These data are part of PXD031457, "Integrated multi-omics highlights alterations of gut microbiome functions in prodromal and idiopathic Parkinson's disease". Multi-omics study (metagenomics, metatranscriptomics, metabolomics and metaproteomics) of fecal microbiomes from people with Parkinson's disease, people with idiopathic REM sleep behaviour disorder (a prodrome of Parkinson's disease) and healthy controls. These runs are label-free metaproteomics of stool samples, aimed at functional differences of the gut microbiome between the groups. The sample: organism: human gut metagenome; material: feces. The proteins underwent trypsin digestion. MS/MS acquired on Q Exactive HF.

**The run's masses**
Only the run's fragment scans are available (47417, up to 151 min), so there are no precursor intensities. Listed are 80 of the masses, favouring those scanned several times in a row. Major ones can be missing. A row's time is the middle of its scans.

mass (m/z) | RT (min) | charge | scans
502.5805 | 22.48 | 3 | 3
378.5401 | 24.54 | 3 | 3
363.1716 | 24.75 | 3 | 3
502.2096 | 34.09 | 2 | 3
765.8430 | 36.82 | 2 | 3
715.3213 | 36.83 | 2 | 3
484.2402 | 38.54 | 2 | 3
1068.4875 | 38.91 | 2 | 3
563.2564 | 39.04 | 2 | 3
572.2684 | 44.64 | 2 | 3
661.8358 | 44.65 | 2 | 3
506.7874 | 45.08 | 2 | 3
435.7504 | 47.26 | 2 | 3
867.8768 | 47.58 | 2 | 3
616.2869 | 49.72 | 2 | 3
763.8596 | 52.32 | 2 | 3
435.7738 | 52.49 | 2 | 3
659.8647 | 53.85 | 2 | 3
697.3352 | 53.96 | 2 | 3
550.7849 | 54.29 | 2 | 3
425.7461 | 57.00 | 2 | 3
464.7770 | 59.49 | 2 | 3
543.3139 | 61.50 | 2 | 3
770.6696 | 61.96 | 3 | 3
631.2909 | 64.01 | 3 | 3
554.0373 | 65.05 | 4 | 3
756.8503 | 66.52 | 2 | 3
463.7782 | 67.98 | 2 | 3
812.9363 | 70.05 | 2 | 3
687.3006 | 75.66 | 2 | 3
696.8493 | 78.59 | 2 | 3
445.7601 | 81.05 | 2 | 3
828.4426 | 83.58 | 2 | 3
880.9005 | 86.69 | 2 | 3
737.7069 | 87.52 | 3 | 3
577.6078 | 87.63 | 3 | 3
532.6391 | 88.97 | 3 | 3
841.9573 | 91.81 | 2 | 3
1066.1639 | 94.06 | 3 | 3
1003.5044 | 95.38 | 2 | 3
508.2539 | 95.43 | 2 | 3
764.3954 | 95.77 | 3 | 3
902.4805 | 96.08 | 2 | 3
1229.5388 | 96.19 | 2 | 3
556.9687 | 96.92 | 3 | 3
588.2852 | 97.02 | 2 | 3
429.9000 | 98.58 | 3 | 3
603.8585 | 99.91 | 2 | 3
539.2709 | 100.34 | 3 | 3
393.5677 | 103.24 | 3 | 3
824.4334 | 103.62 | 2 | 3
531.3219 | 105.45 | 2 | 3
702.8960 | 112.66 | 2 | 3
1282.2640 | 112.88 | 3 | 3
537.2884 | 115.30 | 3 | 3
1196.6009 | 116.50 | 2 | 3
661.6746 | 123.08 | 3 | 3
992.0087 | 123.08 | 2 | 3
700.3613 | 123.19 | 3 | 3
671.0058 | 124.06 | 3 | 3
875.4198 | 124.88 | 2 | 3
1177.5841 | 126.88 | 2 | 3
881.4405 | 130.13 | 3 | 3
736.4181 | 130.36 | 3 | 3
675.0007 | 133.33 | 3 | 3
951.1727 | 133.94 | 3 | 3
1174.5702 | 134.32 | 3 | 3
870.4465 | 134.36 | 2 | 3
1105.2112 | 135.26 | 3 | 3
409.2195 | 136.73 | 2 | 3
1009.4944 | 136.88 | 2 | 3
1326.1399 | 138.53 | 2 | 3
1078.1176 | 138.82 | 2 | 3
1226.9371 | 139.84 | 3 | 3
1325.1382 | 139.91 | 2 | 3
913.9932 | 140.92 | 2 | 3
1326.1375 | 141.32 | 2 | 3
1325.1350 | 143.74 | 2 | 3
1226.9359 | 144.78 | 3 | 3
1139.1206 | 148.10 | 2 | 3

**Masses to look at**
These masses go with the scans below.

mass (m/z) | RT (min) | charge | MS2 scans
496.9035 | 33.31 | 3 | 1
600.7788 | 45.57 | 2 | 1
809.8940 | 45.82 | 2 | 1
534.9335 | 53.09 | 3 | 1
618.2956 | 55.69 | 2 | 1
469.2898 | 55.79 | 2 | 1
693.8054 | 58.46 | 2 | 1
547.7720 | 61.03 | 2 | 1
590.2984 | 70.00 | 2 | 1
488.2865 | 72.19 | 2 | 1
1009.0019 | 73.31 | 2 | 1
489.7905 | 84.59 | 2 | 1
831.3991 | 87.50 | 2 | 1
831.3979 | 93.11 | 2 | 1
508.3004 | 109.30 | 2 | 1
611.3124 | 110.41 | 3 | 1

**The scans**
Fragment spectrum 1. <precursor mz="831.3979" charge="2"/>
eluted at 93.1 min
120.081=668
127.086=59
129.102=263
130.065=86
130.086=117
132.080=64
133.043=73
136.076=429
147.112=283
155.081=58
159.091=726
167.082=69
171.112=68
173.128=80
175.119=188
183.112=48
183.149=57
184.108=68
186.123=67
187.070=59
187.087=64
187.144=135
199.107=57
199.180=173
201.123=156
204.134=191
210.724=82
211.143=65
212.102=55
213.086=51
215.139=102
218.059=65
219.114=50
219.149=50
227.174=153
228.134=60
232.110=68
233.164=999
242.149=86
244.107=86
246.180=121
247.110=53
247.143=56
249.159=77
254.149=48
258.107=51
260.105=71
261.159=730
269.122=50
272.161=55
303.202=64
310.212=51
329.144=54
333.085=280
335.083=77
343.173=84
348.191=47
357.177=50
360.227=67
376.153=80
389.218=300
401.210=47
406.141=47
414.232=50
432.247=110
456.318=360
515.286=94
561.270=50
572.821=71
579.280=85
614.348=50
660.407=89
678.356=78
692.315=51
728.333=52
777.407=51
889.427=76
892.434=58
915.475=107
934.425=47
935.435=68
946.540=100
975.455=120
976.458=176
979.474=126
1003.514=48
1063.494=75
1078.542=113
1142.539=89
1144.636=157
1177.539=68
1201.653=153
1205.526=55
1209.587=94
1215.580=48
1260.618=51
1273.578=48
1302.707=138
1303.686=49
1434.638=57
Fragment annotation:
147.112 → y1+ +K
204.134 → y2+ +G
303.202 → y3+ +V
432.247 → y4+ +E
579.280 → y5+ +M[+15.9949]
979.474 → y9+
1142.539 → y10+ +Y
1273.578 → y11+ +M
261.159 → b2+ +FI
389.218 → b3+ +Q
129.102 → y1-H2O+
130.086 → y1-NH3+
186.123 → y2-H2O+
414.232 → y4-H2O+
561.270 → y5-H2O+
614.348 → y6-CH4SO+
915.475 → y9-CH4SO+
1078.542 → y10-CH4SO+
1209.587 → y11-CH4SO+
692.315 → y12-H2O++
233.164 → a2+
376.153 → internal VM[+15.9949]E
120.081 → Imm-F
136.076 → Imm-Y
First choice: FIQMYSDVVM[+15.9949]EVGK, 99%

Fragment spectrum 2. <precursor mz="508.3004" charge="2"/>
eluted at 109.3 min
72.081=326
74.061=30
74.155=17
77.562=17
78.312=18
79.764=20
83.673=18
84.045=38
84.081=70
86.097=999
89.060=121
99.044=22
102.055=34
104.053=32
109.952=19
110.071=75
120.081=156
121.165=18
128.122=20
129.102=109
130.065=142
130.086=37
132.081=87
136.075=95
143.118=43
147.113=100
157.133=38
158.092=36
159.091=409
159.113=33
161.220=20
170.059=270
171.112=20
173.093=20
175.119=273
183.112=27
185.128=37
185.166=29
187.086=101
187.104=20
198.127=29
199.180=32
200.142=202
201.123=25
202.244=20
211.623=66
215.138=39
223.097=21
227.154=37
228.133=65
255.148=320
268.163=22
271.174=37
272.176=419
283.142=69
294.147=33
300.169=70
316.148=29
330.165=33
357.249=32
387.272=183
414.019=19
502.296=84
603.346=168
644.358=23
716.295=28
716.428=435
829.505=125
Fragment annotation:
175.119 → y1+ +R
387.272 → y3+ +VL
502.296 → y4+ +D
603.346 → y5+ +T
716.428 → y6+ +L
829.505 → y7+ +L
300.169 → b2+ +WL
158.092 → y1-NH3+
271.174 → y2-NH3+
272.176 → a2+
215.138 → internal LT
316.148 → internal TDV
330.165 → internal LTD
72.081 → Imm-V
74.061 → Imm-T
86.097 → Imm-L/I
159.091 → Imm-W
First choice: WLLTDVLR, 99%

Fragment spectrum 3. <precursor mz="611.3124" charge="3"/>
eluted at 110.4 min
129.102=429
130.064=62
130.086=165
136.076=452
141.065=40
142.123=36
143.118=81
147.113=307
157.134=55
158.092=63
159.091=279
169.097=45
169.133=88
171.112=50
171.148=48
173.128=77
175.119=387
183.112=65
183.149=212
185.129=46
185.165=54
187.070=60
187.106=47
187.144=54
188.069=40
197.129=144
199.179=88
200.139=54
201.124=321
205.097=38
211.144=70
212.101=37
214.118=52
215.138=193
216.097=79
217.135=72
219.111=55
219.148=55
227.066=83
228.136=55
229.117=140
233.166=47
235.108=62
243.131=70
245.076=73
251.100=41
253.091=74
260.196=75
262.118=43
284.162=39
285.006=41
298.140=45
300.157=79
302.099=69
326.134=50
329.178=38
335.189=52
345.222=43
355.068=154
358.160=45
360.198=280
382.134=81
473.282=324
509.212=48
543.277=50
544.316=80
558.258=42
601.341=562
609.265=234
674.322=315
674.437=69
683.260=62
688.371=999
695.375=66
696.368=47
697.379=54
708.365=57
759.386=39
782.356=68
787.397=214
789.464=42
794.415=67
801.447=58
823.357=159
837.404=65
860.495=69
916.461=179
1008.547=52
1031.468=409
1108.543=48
Fragment annotation:
175.119 → y1+ +R
360.198 → y3+ +AN
473.282 → y4+ +L
544.316 → y5+ +A
601.341 → y6+ +G
688.371 → y7+ +S
801.447 → y8+ +I
200.139 → b2+ +KA
543.277 → b5+ +VED
674.322 → b6+ +M
787.397 → b7+ +I
1031.468 → b9+ +ED
158.092 → y1-NH3+
183.112 → b2-NH3+
916.461 → prec++
216.097 → internal SGA
300.157 → internal AVE
329.178 → internal ISGA
358.160 → internal IED
First choice: KAVEDMIEDISGALANR, 99%

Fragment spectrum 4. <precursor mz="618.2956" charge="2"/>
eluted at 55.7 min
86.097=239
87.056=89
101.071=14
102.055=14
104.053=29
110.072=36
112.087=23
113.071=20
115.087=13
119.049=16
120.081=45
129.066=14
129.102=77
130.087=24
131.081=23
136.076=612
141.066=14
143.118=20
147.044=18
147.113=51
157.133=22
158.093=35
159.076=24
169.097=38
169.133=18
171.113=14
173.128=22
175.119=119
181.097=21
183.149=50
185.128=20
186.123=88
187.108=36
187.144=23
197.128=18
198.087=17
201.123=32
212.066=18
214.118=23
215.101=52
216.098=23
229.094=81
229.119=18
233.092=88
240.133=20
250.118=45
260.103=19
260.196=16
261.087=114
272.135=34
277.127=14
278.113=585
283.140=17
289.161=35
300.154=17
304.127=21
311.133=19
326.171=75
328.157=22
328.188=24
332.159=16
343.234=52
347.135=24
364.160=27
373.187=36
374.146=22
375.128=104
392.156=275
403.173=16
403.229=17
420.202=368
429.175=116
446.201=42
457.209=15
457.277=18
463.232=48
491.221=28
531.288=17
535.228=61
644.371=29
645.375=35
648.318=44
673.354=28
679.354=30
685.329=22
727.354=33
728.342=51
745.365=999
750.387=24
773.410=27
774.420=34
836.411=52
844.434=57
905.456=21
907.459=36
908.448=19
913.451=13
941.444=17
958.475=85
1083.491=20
Fragment annotation:
175.119 → y1+ +R
289.161 → y3+ +GG
420.202 → y4+ +M
535.228 → y5+ +D
648.318 → y6+ +I
745.365 → y7+ +P
373.187 → y7++
844.434 → y8+ +V
958.475 → y9+ +N
278.113 → b2+ +YN
392.156 → b3+ +N
491.221 → b4+ +V
158.093 → y1-NH3+
272.135 → y3-NH3+
403.173 → y4-NH3+
727.354 → y7-H2O+
728.342 → y7-NH3+
941.444 → y9-NH3+
260.103 → b2-H2O+
261.087 → b2-NH3+
374.146 → b3-H2O+
375.128 → b3-NH3+
250.118 → a2+
364.160 → a3+
463.232 → a4+
169.133 → internal VP-CO
186.123 → internal NV-CO
197.128 → internal VP
201.123 → internal ID-CO
214.118 → internal NV
229.094 → internal NN
229.119 → internal ID
326.171 → internal PID
457.209 → internal PIDM
86.097 → Imm-L/I
87.056 → Imm-N
104.053 → Imm-M
112.087 → Imm-R-NH3
136.076 → Imm-Y
First choice: YNNVPIDMGGR, 99%

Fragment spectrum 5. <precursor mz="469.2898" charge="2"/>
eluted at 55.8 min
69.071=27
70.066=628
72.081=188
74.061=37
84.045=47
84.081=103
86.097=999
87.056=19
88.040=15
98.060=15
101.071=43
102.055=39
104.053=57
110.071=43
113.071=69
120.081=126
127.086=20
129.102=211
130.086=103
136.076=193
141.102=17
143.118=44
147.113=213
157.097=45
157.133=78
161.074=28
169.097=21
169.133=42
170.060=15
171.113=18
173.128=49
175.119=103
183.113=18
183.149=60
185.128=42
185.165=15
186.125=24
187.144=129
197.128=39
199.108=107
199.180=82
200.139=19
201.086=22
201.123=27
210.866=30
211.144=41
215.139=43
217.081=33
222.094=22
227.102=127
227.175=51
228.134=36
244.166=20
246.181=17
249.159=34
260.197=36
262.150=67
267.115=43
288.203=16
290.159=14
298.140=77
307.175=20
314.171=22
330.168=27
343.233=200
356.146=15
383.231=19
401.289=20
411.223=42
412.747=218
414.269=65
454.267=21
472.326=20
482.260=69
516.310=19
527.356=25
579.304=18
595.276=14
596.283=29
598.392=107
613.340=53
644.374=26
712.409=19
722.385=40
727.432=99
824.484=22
Fragment annotation:
147.113 → y1+ +K
246.181 → y2+ +V
343.233 → y3+ +P
414.269 → y4+ +A
527.356 → y5+ +L
598.392 → y6+ +A
727.432 → y7+ +E
824.484 → y8+ +P
412.747 → y8++
211.144 → b2+ +LP
411.223 → b4+ +EA
129.102 → y1-H2O+
130.086 → y1-NH3+
183.149 → a2+
383.231 → a4+
141.102 → internal AP-CO
157.133 → internal AL-CO
169.097 → internal AP
169.133 → internal PV-CO
185.128 → internal AL
197.128 → internal PV
199.108 → internal PE-CO
201.086 → internal EA
227.102 → internal PE
298.140 → internal PEA
314.171 → internal EAL
482.260 → internal PEALA
70.066 → Imm-P
72.081 → Imm-V
84.045 → Imm-E-H2O
84.081 → Imm-K-NH3
86.097 → Imm-L/I
102.055 → Imm-E
First choice: LPEALAPVK, 99%

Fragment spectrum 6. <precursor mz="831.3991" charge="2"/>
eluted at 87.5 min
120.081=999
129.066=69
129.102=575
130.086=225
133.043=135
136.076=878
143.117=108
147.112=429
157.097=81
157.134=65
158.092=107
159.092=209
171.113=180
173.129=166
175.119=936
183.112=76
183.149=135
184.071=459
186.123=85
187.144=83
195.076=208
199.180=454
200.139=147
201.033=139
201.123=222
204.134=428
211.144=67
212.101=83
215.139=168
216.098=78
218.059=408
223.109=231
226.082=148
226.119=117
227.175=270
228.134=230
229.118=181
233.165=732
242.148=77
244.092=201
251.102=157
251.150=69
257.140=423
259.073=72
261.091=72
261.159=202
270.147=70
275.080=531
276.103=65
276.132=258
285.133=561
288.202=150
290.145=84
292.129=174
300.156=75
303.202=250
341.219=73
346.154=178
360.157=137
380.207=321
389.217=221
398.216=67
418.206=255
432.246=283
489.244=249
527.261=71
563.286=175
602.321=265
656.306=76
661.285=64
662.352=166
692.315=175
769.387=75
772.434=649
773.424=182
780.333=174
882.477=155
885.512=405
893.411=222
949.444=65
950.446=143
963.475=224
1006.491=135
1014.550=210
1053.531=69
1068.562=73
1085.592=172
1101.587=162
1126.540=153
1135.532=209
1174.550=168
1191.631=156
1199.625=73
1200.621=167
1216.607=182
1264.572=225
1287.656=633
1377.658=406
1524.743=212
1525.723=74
Same precursor as scan 1, but 6 min earlier. A modification may sit on another residue here, which would move the fragments between the two sites. The peaks in common include that scan's b2+, b3+, y1+, y2+, y3+ and y4+.
Fragment annotation:
147.112 → y1+ +K
204.134 → y2+ +G
303.202 → y3+ +V
432.246 → y4+ +E
563.286 → y5+ +M
662.352 → y6+ +V
963.475 → y9+ +SDV
1126.540 → y10+ +Y
261.159 → b2+ +FI
389.217 → b3+ +Q
129.102 → y1-H2O+
130.086 → y1-NH3+
186.123 → y2-H2O+
692.315 → y12-H2O++
233.165 → a2+
360.157 → internal VME
120.081 → Imm-F
136.076 → Imm-Y
First choice: FIQM[+15.9949]YSDVVMEVGK, 99%

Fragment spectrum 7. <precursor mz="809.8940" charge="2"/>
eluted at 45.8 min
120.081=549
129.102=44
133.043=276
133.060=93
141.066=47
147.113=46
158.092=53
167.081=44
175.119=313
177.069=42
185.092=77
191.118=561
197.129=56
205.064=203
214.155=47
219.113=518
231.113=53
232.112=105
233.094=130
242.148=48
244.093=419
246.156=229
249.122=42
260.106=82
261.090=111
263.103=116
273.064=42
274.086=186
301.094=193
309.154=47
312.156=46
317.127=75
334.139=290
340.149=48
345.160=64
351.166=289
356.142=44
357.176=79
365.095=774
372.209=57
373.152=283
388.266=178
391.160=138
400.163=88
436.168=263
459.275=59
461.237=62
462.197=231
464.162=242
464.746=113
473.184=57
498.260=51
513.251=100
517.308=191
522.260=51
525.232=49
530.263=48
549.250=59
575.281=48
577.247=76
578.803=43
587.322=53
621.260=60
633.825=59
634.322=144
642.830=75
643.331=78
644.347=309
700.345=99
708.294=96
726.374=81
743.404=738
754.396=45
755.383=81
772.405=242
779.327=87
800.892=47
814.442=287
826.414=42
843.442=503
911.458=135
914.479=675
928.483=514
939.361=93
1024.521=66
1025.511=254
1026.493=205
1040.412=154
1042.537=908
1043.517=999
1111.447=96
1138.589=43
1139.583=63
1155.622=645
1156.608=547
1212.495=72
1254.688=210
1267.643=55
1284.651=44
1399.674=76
Fragment annotation:
175.119 → y1+ +R
246.156 → y2+ +A
587.322 → y5+ +QNV
644.347 → y6+ +G
772.405 → y7+ +Q
843.442 → y8+ +A
914.479 → y9+ +A
1042.537 → y10+ +Q
1155.622 → y11+ +I
1254.688 → y12+ +V
205.064 → b2+ +M[+15.9949]G
365.095 → b3+ +C[+57.0215]
464.162 → b4+ +V
577.247 → b5+ +I
158.092 → y1-NH3+
755.383 → y7-NH3+
826.414 → y8-NH3+
1025.511 → y10-NH3+
1138.589 → y11-NH3+
141.066 → b2-CH4SO+
301.094 → b3-CH4SO+
400.163 → b4-CH4SO+
513.251 → b5-CH4SO+
177.069 → a2+
436.168 → a4+
549.250 → a5+
800.892 → prec-H2O++
317.127 → internal GC[+57.0215]V
133.043 → Imm-C(cam)
First choice: M[+15.9949]GC[+57.0215]VIQAAQGQNVAR, 99%

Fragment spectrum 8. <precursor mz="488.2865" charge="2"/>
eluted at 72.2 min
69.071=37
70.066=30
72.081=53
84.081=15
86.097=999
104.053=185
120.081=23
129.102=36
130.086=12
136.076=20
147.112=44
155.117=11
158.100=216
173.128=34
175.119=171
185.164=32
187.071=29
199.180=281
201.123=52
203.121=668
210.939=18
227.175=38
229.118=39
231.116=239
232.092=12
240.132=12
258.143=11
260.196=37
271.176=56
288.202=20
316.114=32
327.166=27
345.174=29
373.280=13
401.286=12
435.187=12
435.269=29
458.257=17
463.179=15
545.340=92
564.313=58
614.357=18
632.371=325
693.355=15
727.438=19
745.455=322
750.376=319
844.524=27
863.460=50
Fragment annotation:
175.119 → y1+ +R
288.202 → y2+ +L
401.286 → y3+ +L
545.340 → y5+ +GS
632.371 → y6+ +S
745.455 → y7+ +I
844.524 → y8+ +V
231.116 → b2+ +MV
271.176 → y2-NH3+
614.357 → y6-H2O+
727.438 → y7-H2O+
203.121 → a2+
173.128 → internal IS-CO
201.123 → internal IS
232.092 → internal SGS
240.132 → internal ISG-H2O
258.143 → internal ISG
345.174 → internal ISGS
72.081 → Imm-V
86.097 → Imm-L/I
104.053 → Imm-M
First choice: MVISGSLLR, 99%
Likely co-fragmented peptide: IIGEEFIR (2+, m/z 488.78): b2+ 227.175, y3+ 435.269, y4+ 564.313, y5+ 693.355, y6+ 750.376, y7+ 863.460

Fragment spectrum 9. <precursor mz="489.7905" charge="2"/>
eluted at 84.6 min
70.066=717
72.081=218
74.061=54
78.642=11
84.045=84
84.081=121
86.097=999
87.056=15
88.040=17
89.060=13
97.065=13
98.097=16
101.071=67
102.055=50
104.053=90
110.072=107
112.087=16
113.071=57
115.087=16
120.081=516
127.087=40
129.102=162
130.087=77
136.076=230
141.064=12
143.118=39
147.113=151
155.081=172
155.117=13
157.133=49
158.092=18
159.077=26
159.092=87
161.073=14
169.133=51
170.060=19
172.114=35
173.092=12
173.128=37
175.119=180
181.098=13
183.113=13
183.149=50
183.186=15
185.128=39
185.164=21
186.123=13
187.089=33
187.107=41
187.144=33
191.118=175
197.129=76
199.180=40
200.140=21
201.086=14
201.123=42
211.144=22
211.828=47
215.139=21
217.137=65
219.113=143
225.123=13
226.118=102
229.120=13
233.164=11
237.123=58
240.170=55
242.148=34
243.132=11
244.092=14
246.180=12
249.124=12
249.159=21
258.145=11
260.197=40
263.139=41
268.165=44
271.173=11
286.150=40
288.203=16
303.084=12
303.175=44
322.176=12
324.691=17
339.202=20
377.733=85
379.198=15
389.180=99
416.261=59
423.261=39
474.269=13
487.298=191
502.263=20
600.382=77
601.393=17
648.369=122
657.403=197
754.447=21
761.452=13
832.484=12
Fragment annotation:
175.119 → y1+ +R
303.175 → y2+ +Q
416.261 → y3+ +I
487.298 → y4+ +A
600.382 → y5+ +L
657.403 → y6+ +G
377.733 → y7++ +P
225.123 → b2+ +[-17.0265]-QL
322.176 → b3+ +P
379.198 → b4+ +G
158.092 → y1-NH3+
286.150 → y2-NH3+
474.269 → b5-H2O+
84.045 → a1+
197.129 → a2+
242.148 → internal GLA
268.165 → internal LPG
339.202 → internal PGLA
70.066 → Imm-P
86.097 → Imm-L/I
101.071 → Imm-Q
112.087 → Imm-R-NH3
First choice: [-17.0265]-QLPGLAIQR, 99%

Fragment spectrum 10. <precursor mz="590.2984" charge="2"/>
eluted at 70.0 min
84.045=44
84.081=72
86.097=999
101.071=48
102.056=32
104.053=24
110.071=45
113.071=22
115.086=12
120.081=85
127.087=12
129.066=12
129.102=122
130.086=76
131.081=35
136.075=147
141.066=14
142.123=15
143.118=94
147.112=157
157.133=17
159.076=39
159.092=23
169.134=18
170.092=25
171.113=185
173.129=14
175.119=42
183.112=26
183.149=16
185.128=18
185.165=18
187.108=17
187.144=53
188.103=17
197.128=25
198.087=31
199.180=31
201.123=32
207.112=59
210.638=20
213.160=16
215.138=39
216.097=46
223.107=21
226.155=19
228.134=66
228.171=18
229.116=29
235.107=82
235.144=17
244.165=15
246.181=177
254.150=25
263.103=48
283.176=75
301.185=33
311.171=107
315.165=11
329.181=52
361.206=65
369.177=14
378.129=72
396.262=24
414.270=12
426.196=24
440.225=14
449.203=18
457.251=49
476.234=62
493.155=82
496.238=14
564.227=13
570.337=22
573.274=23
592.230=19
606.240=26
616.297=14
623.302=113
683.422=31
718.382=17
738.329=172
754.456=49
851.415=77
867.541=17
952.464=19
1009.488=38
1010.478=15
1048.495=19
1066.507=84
Fragment annotation:
147.112 → y1+ +K
246.181 → y2+ +V
361.206 → y3+ +D
476.234 → y4+ +D
623.302 → y5+ +F
738.329 → y6+ +D
851.415 → y7+ +I
952.464 → y8+ +T
1009.488 → y9+ +G
1066.507 → y10+ +G
171.113 → b2+ +LG
228.134 → b3+ +G
329.181 → b4+ +T
129.102 → y1-H2O+
130.086 → y1-NH3+
228.171 → y2-H2O+
496.238 → y9-H2O++
1048.495 → y10-H2O+
311.171 → b4-H2O+
143.118 → a2+
301.185 → a4+
131.081 → internal GT-CO
141.066 → internal GT-H2O
159.076 → internal GT
187.144 → internal TI-CO
197.128 → internal TI-H2O
198.087 → internal GGT-H2O
201.123 → internal ID-CO
215.138 → internal TI
216.097 → internal GGT
229.116 → internal ID
235.107 → internal DF-CO
263.103 → internal DF
378.129 → internal DFD
493.155 → internal DFDD
84.081 → Imm-K-NH3
86.097 → Imm-L/I
120.081 → Imm-F
First choice: LGGTIDFDDVK, 99%

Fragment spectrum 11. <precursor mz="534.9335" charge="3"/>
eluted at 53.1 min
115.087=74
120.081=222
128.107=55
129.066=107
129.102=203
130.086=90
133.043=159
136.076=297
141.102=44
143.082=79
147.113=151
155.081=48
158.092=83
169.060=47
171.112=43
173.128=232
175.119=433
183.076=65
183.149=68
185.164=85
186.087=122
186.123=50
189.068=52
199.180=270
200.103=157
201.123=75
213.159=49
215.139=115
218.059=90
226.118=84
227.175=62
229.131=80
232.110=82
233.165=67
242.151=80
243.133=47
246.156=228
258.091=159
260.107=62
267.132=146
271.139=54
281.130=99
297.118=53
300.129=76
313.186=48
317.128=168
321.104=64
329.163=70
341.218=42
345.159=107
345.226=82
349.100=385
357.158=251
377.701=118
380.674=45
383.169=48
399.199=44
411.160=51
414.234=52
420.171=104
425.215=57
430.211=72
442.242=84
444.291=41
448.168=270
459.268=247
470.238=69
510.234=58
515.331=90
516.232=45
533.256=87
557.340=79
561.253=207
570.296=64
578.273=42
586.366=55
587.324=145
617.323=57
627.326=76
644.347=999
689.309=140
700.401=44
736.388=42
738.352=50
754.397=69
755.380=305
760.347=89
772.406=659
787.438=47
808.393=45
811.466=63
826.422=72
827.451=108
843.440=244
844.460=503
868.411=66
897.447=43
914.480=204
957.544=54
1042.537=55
Against scan 7, the neutral mass is about 15.99 Da lighter. Recurring here: that scan's y1+, y2+, y5+, y6+, y7+, y8+, y9+ and y10+. Shifted by that mass: scan 7's b2+ to 189.068, b3+ to 349.100, b4+ to 448.168, b5+ to 561.253.
Fragment annotation:
175.119 → y1+ +R
246.156 → y2+ +A
345.226 → y3+ +V
459.268 → y4+ +N
587.324 → y5+ +Q
644.347 → y6+ +G
772.406 → y7+ +Q
843.440 → y8+ +A
914.480 → y9+ +A
1042.537 → y10+ +Q
189.068 → b2+ +MG
349.100 → b3+ +C[+57.0215]
448.168 → b4+ +V
561.253 → b5+ +I
689.309 → b6+ +Q
760.347 → b7+ +A
158.092 → y1-NH3+
229.131 → y2-NH3+
442.242 → y4-NH3+
570.296 → y5-NH3+
627.326 → y6-NH3+
755.380 → y7-NH3+
826.422 → y8-NH3+
897.447 → y9-NH3+
321.104 → a3+
420.171 → a4+
533.256 → a5+
115.087 → internal AA-CO
143.082 → internal AA
171.112 → internal VA
185.164 → internal VI-CO
186.087 → internal QG
200.103 → internal QA
213.159 → internal VI
218.059 → internal GC[+57.0215]
232.110 → internal C[+57.0215]V-CO
242.151 → internal IQ
260.107 → internal C[+57.0215]V
271.139 → internal QAA
300.129 → internal GQN
313.186 → internal IQA
317.128 → internal GC[+57.0215]V
341.218 → internal VIQ
399.199 → internal QAAQ
430.211 → internal GC[+57.0215]VI
133.043 → Imm-C(cam)
First choice: MGC[+57.0215]VIQAAQGQNVAR, 99%

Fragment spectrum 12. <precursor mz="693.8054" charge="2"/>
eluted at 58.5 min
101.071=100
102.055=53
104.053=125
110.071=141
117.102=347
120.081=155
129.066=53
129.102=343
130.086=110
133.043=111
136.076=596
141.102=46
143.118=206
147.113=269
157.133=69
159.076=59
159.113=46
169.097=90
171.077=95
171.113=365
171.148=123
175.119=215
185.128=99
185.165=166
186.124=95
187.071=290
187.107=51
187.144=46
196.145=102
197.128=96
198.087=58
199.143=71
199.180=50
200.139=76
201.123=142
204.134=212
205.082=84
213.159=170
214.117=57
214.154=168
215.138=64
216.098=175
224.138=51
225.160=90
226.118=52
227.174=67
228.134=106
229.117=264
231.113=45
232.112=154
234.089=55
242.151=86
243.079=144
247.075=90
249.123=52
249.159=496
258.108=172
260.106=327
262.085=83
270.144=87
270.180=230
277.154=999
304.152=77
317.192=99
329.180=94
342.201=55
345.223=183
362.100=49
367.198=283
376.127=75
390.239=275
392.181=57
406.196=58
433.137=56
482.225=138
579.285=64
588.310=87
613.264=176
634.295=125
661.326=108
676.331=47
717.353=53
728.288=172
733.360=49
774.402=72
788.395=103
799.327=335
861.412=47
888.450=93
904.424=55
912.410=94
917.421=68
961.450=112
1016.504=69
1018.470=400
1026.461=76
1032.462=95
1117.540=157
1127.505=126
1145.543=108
Fragment annotation:
147.113 → y1+ +K
204.134 → y2+ +G
367.198 → y3+ +Y
482.225 → y4+ +D
613.264 → y5+ +M
728.288 → y6+ +D
799.327 → y7+ +A
912.410 → y8+ +I
1026.461 → y9+ +N
1127.505 → y10+ +T
260.106 → b2+ +VC[+57.0215]
129.102 → y1-H2O+
130.086 → y1-NH3+
186.124 → y2-H2O+
187.107 → y2-NH3+
232.112 → a2+
329.180 → internal TNI
362.100 → internal DMD
376.127 → internal C[+57.0215]TN
433.137 → internal ADMD
104.053 → Imm-M
133.043 → Imm-C(cam)
136.076 → Imm-Y
First choice: VC[+57.0215]TNIADMDYGK, 99%

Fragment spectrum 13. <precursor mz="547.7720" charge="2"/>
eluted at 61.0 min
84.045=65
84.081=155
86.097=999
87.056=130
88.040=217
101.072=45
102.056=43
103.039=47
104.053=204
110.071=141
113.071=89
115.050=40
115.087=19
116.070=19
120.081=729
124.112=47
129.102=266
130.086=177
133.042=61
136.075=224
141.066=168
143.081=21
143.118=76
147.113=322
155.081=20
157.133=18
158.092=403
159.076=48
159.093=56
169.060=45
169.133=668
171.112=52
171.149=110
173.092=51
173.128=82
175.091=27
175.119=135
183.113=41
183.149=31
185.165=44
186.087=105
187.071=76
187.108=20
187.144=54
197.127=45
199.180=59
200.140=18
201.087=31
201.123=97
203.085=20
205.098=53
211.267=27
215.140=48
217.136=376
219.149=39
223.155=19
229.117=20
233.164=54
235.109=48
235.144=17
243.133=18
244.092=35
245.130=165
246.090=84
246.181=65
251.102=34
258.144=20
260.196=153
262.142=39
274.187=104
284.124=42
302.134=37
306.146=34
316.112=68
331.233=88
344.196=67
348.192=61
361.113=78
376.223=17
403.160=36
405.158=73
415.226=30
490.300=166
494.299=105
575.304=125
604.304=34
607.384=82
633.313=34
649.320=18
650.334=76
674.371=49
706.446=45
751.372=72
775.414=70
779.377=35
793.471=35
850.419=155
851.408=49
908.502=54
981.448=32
Fragment annotation:
147.113 → y1+ +K
246.181 → y2+ +V
490.300 → y4+ +PF
650.334 → y5+ +C[+57.0215]
779.377 → y6+ +E
850.419 → y7+ +A
981.448 → y8+ +M
245.130 → b2+ +LM
129.102 → y1-H2O+
130.086 → y1-NH3+
376.223 → y3-NH3+
633.313 → y5-NH3+
217.136 → a2+
344.196 → internal PFV
405.158 → internal C[+57.0215]PF
84.045 → Imm-E-H2O
84.081 → Imm-K-NH3
86.097 → Imm-L/I
102.056 → Imm-E
104.053 → Imm-M
120.081 → Imm-F
133.042 → Imm-C(cam)
First choice: LMAEC[+57.0215]PFVK, 98%

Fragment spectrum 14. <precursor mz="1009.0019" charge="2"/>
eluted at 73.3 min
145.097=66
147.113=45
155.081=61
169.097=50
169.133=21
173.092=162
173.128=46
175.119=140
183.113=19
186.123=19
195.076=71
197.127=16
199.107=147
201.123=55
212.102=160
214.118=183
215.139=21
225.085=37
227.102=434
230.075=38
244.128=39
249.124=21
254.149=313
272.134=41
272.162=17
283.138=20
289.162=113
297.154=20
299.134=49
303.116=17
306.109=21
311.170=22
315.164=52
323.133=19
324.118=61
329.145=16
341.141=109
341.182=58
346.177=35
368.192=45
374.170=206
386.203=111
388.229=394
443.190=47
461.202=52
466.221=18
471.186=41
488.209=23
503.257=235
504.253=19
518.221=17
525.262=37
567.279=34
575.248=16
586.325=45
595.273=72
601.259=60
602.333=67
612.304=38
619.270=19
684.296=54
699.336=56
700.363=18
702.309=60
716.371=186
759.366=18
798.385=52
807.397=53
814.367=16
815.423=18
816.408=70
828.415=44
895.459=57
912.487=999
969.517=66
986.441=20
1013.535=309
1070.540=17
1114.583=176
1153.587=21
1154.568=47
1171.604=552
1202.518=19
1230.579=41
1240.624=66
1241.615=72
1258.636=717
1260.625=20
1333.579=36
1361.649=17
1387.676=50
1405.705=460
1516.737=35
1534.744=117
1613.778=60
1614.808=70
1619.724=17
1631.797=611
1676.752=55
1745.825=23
Fragment annotation: no ion series assigned
First choice: not identified

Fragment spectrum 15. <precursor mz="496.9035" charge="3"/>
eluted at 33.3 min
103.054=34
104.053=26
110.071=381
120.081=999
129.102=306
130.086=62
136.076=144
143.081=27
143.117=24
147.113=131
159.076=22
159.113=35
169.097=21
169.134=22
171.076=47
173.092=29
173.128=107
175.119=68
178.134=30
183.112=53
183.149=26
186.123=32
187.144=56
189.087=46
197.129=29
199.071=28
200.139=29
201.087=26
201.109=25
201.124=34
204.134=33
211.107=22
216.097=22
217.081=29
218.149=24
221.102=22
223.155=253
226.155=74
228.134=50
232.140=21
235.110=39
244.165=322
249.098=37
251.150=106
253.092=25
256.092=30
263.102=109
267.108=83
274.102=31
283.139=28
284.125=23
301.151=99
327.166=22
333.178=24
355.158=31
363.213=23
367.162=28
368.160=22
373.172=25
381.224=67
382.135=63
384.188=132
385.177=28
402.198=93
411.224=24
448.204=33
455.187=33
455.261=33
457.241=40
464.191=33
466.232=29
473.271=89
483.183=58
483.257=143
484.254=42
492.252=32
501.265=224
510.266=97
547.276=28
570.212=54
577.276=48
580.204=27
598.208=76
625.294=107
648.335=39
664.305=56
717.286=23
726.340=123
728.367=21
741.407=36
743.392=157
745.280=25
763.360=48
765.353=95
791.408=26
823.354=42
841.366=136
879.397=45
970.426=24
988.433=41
Fragment annotation: no ion series assigned
First choice: unknown

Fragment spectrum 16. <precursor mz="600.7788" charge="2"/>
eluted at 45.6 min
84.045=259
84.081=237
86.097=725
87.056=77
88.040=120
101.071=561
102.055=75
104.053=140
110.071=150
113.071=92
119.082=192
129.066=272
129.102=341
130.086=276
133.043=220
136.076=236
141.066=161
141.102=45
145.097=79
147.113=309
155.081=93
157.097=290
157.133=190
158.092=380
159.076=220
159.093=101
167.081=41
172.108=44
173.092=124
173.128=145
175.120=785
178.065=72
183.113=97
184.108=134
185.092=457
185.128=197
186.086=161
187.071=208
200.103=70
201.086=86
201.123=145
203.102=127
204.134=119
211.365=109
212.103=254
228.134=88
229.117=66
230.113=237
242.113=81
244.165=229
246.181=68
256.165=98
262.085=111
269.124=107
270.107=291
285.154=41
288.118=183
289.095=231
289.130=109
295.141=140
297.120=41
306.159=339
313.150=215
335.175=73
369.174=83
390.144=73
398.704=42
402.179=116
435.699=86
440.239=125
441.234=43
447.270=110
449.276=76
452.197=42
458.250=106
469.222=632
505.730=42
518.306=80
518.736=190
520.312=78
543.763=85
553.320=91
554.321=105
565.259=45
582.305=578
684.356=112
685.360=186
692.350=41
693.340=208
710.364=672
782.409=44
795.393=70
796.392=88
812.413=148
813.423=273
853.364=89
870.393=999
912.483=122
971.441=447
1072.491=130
Fragment annotation:
175.120 → y1+ +R
306.159 → y2+ +M
469.222 → y3+ +Y
582.305 → y4+ +L
710.364 → y5+ +Q
870.393 → y6+ +C[+57.0215]
435.699 → y6++
971.441 → y7+ +T
1072.491 → y8+ +T
129.066 → b2+ +GA
230.113 → b3+ +T
158.092 → y1-NH3+
289.130 → y2-NH3+
452.197 → y3-NH3+
693.340 → y5-NH3+
853.364 → y6-NH3+
212.103 → b3-H2O+
313.150 → b4-H2O+
101.071 → a2+
145.097 → internal AT-CO
155.081 → internal AT-H2O
173.092 → internal AT
185.092 → internal TT-H2O
203.102 → internal TT
262.085 → internal TC[+57.0215]
289.095 → internal C[+57.0215]Q
390.144 → internal TC[+57.0215]Q
402.179 → internal C[+57.0215]QL
84.045 → Imm-Q-NH3
86.097 → Imm-L/I
104.053 → Imm-M
133.043 → Imm-C(cam)
136.076 → Imm-Y
159.093 → y1-NH3+ M+1
First choice: GATTC[+57.0215]QLYMR, 75%; GATTC[+57.0215]QIYMR, 20%

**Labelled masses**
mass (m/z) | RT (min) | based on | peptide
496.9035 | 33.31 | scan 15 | not assigned
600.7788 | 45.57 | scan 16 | GATTC[+57.0215]QLYMR (I or L uncertain)
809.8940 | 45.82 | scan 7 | M[+15.9949]GC[+57.0215]VIQAAQGQNVAR
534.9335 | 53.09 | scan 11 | MGC[+57.0215]VIQAAQGQNVAR
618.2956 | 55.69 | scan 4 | YNNVPIDMGGR
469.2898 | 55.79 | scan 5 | LPEALAPVK
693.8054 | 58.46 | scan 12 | VC[+57.0215]TNIADMDYGK
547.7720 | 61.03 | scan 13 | LMAEC[+57.0215]PFVK
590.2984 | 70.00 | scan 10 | LGGTIDFDDVK
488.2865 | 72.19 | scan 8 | MVISGSLLR
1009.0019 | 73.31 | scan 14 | not assigned
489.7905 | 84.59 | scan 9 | [-17.0265]-QLPGLAIQR
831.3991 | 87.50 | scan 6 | FIQM[+15.9949]YSDVVMEVGK
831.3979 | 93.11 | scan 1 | FIQMYSDVVM[+15.9949]EVGK
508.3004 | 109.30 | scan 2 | WLLTDVLR
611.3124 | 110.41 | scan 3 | KAVEDMIEDISGALANR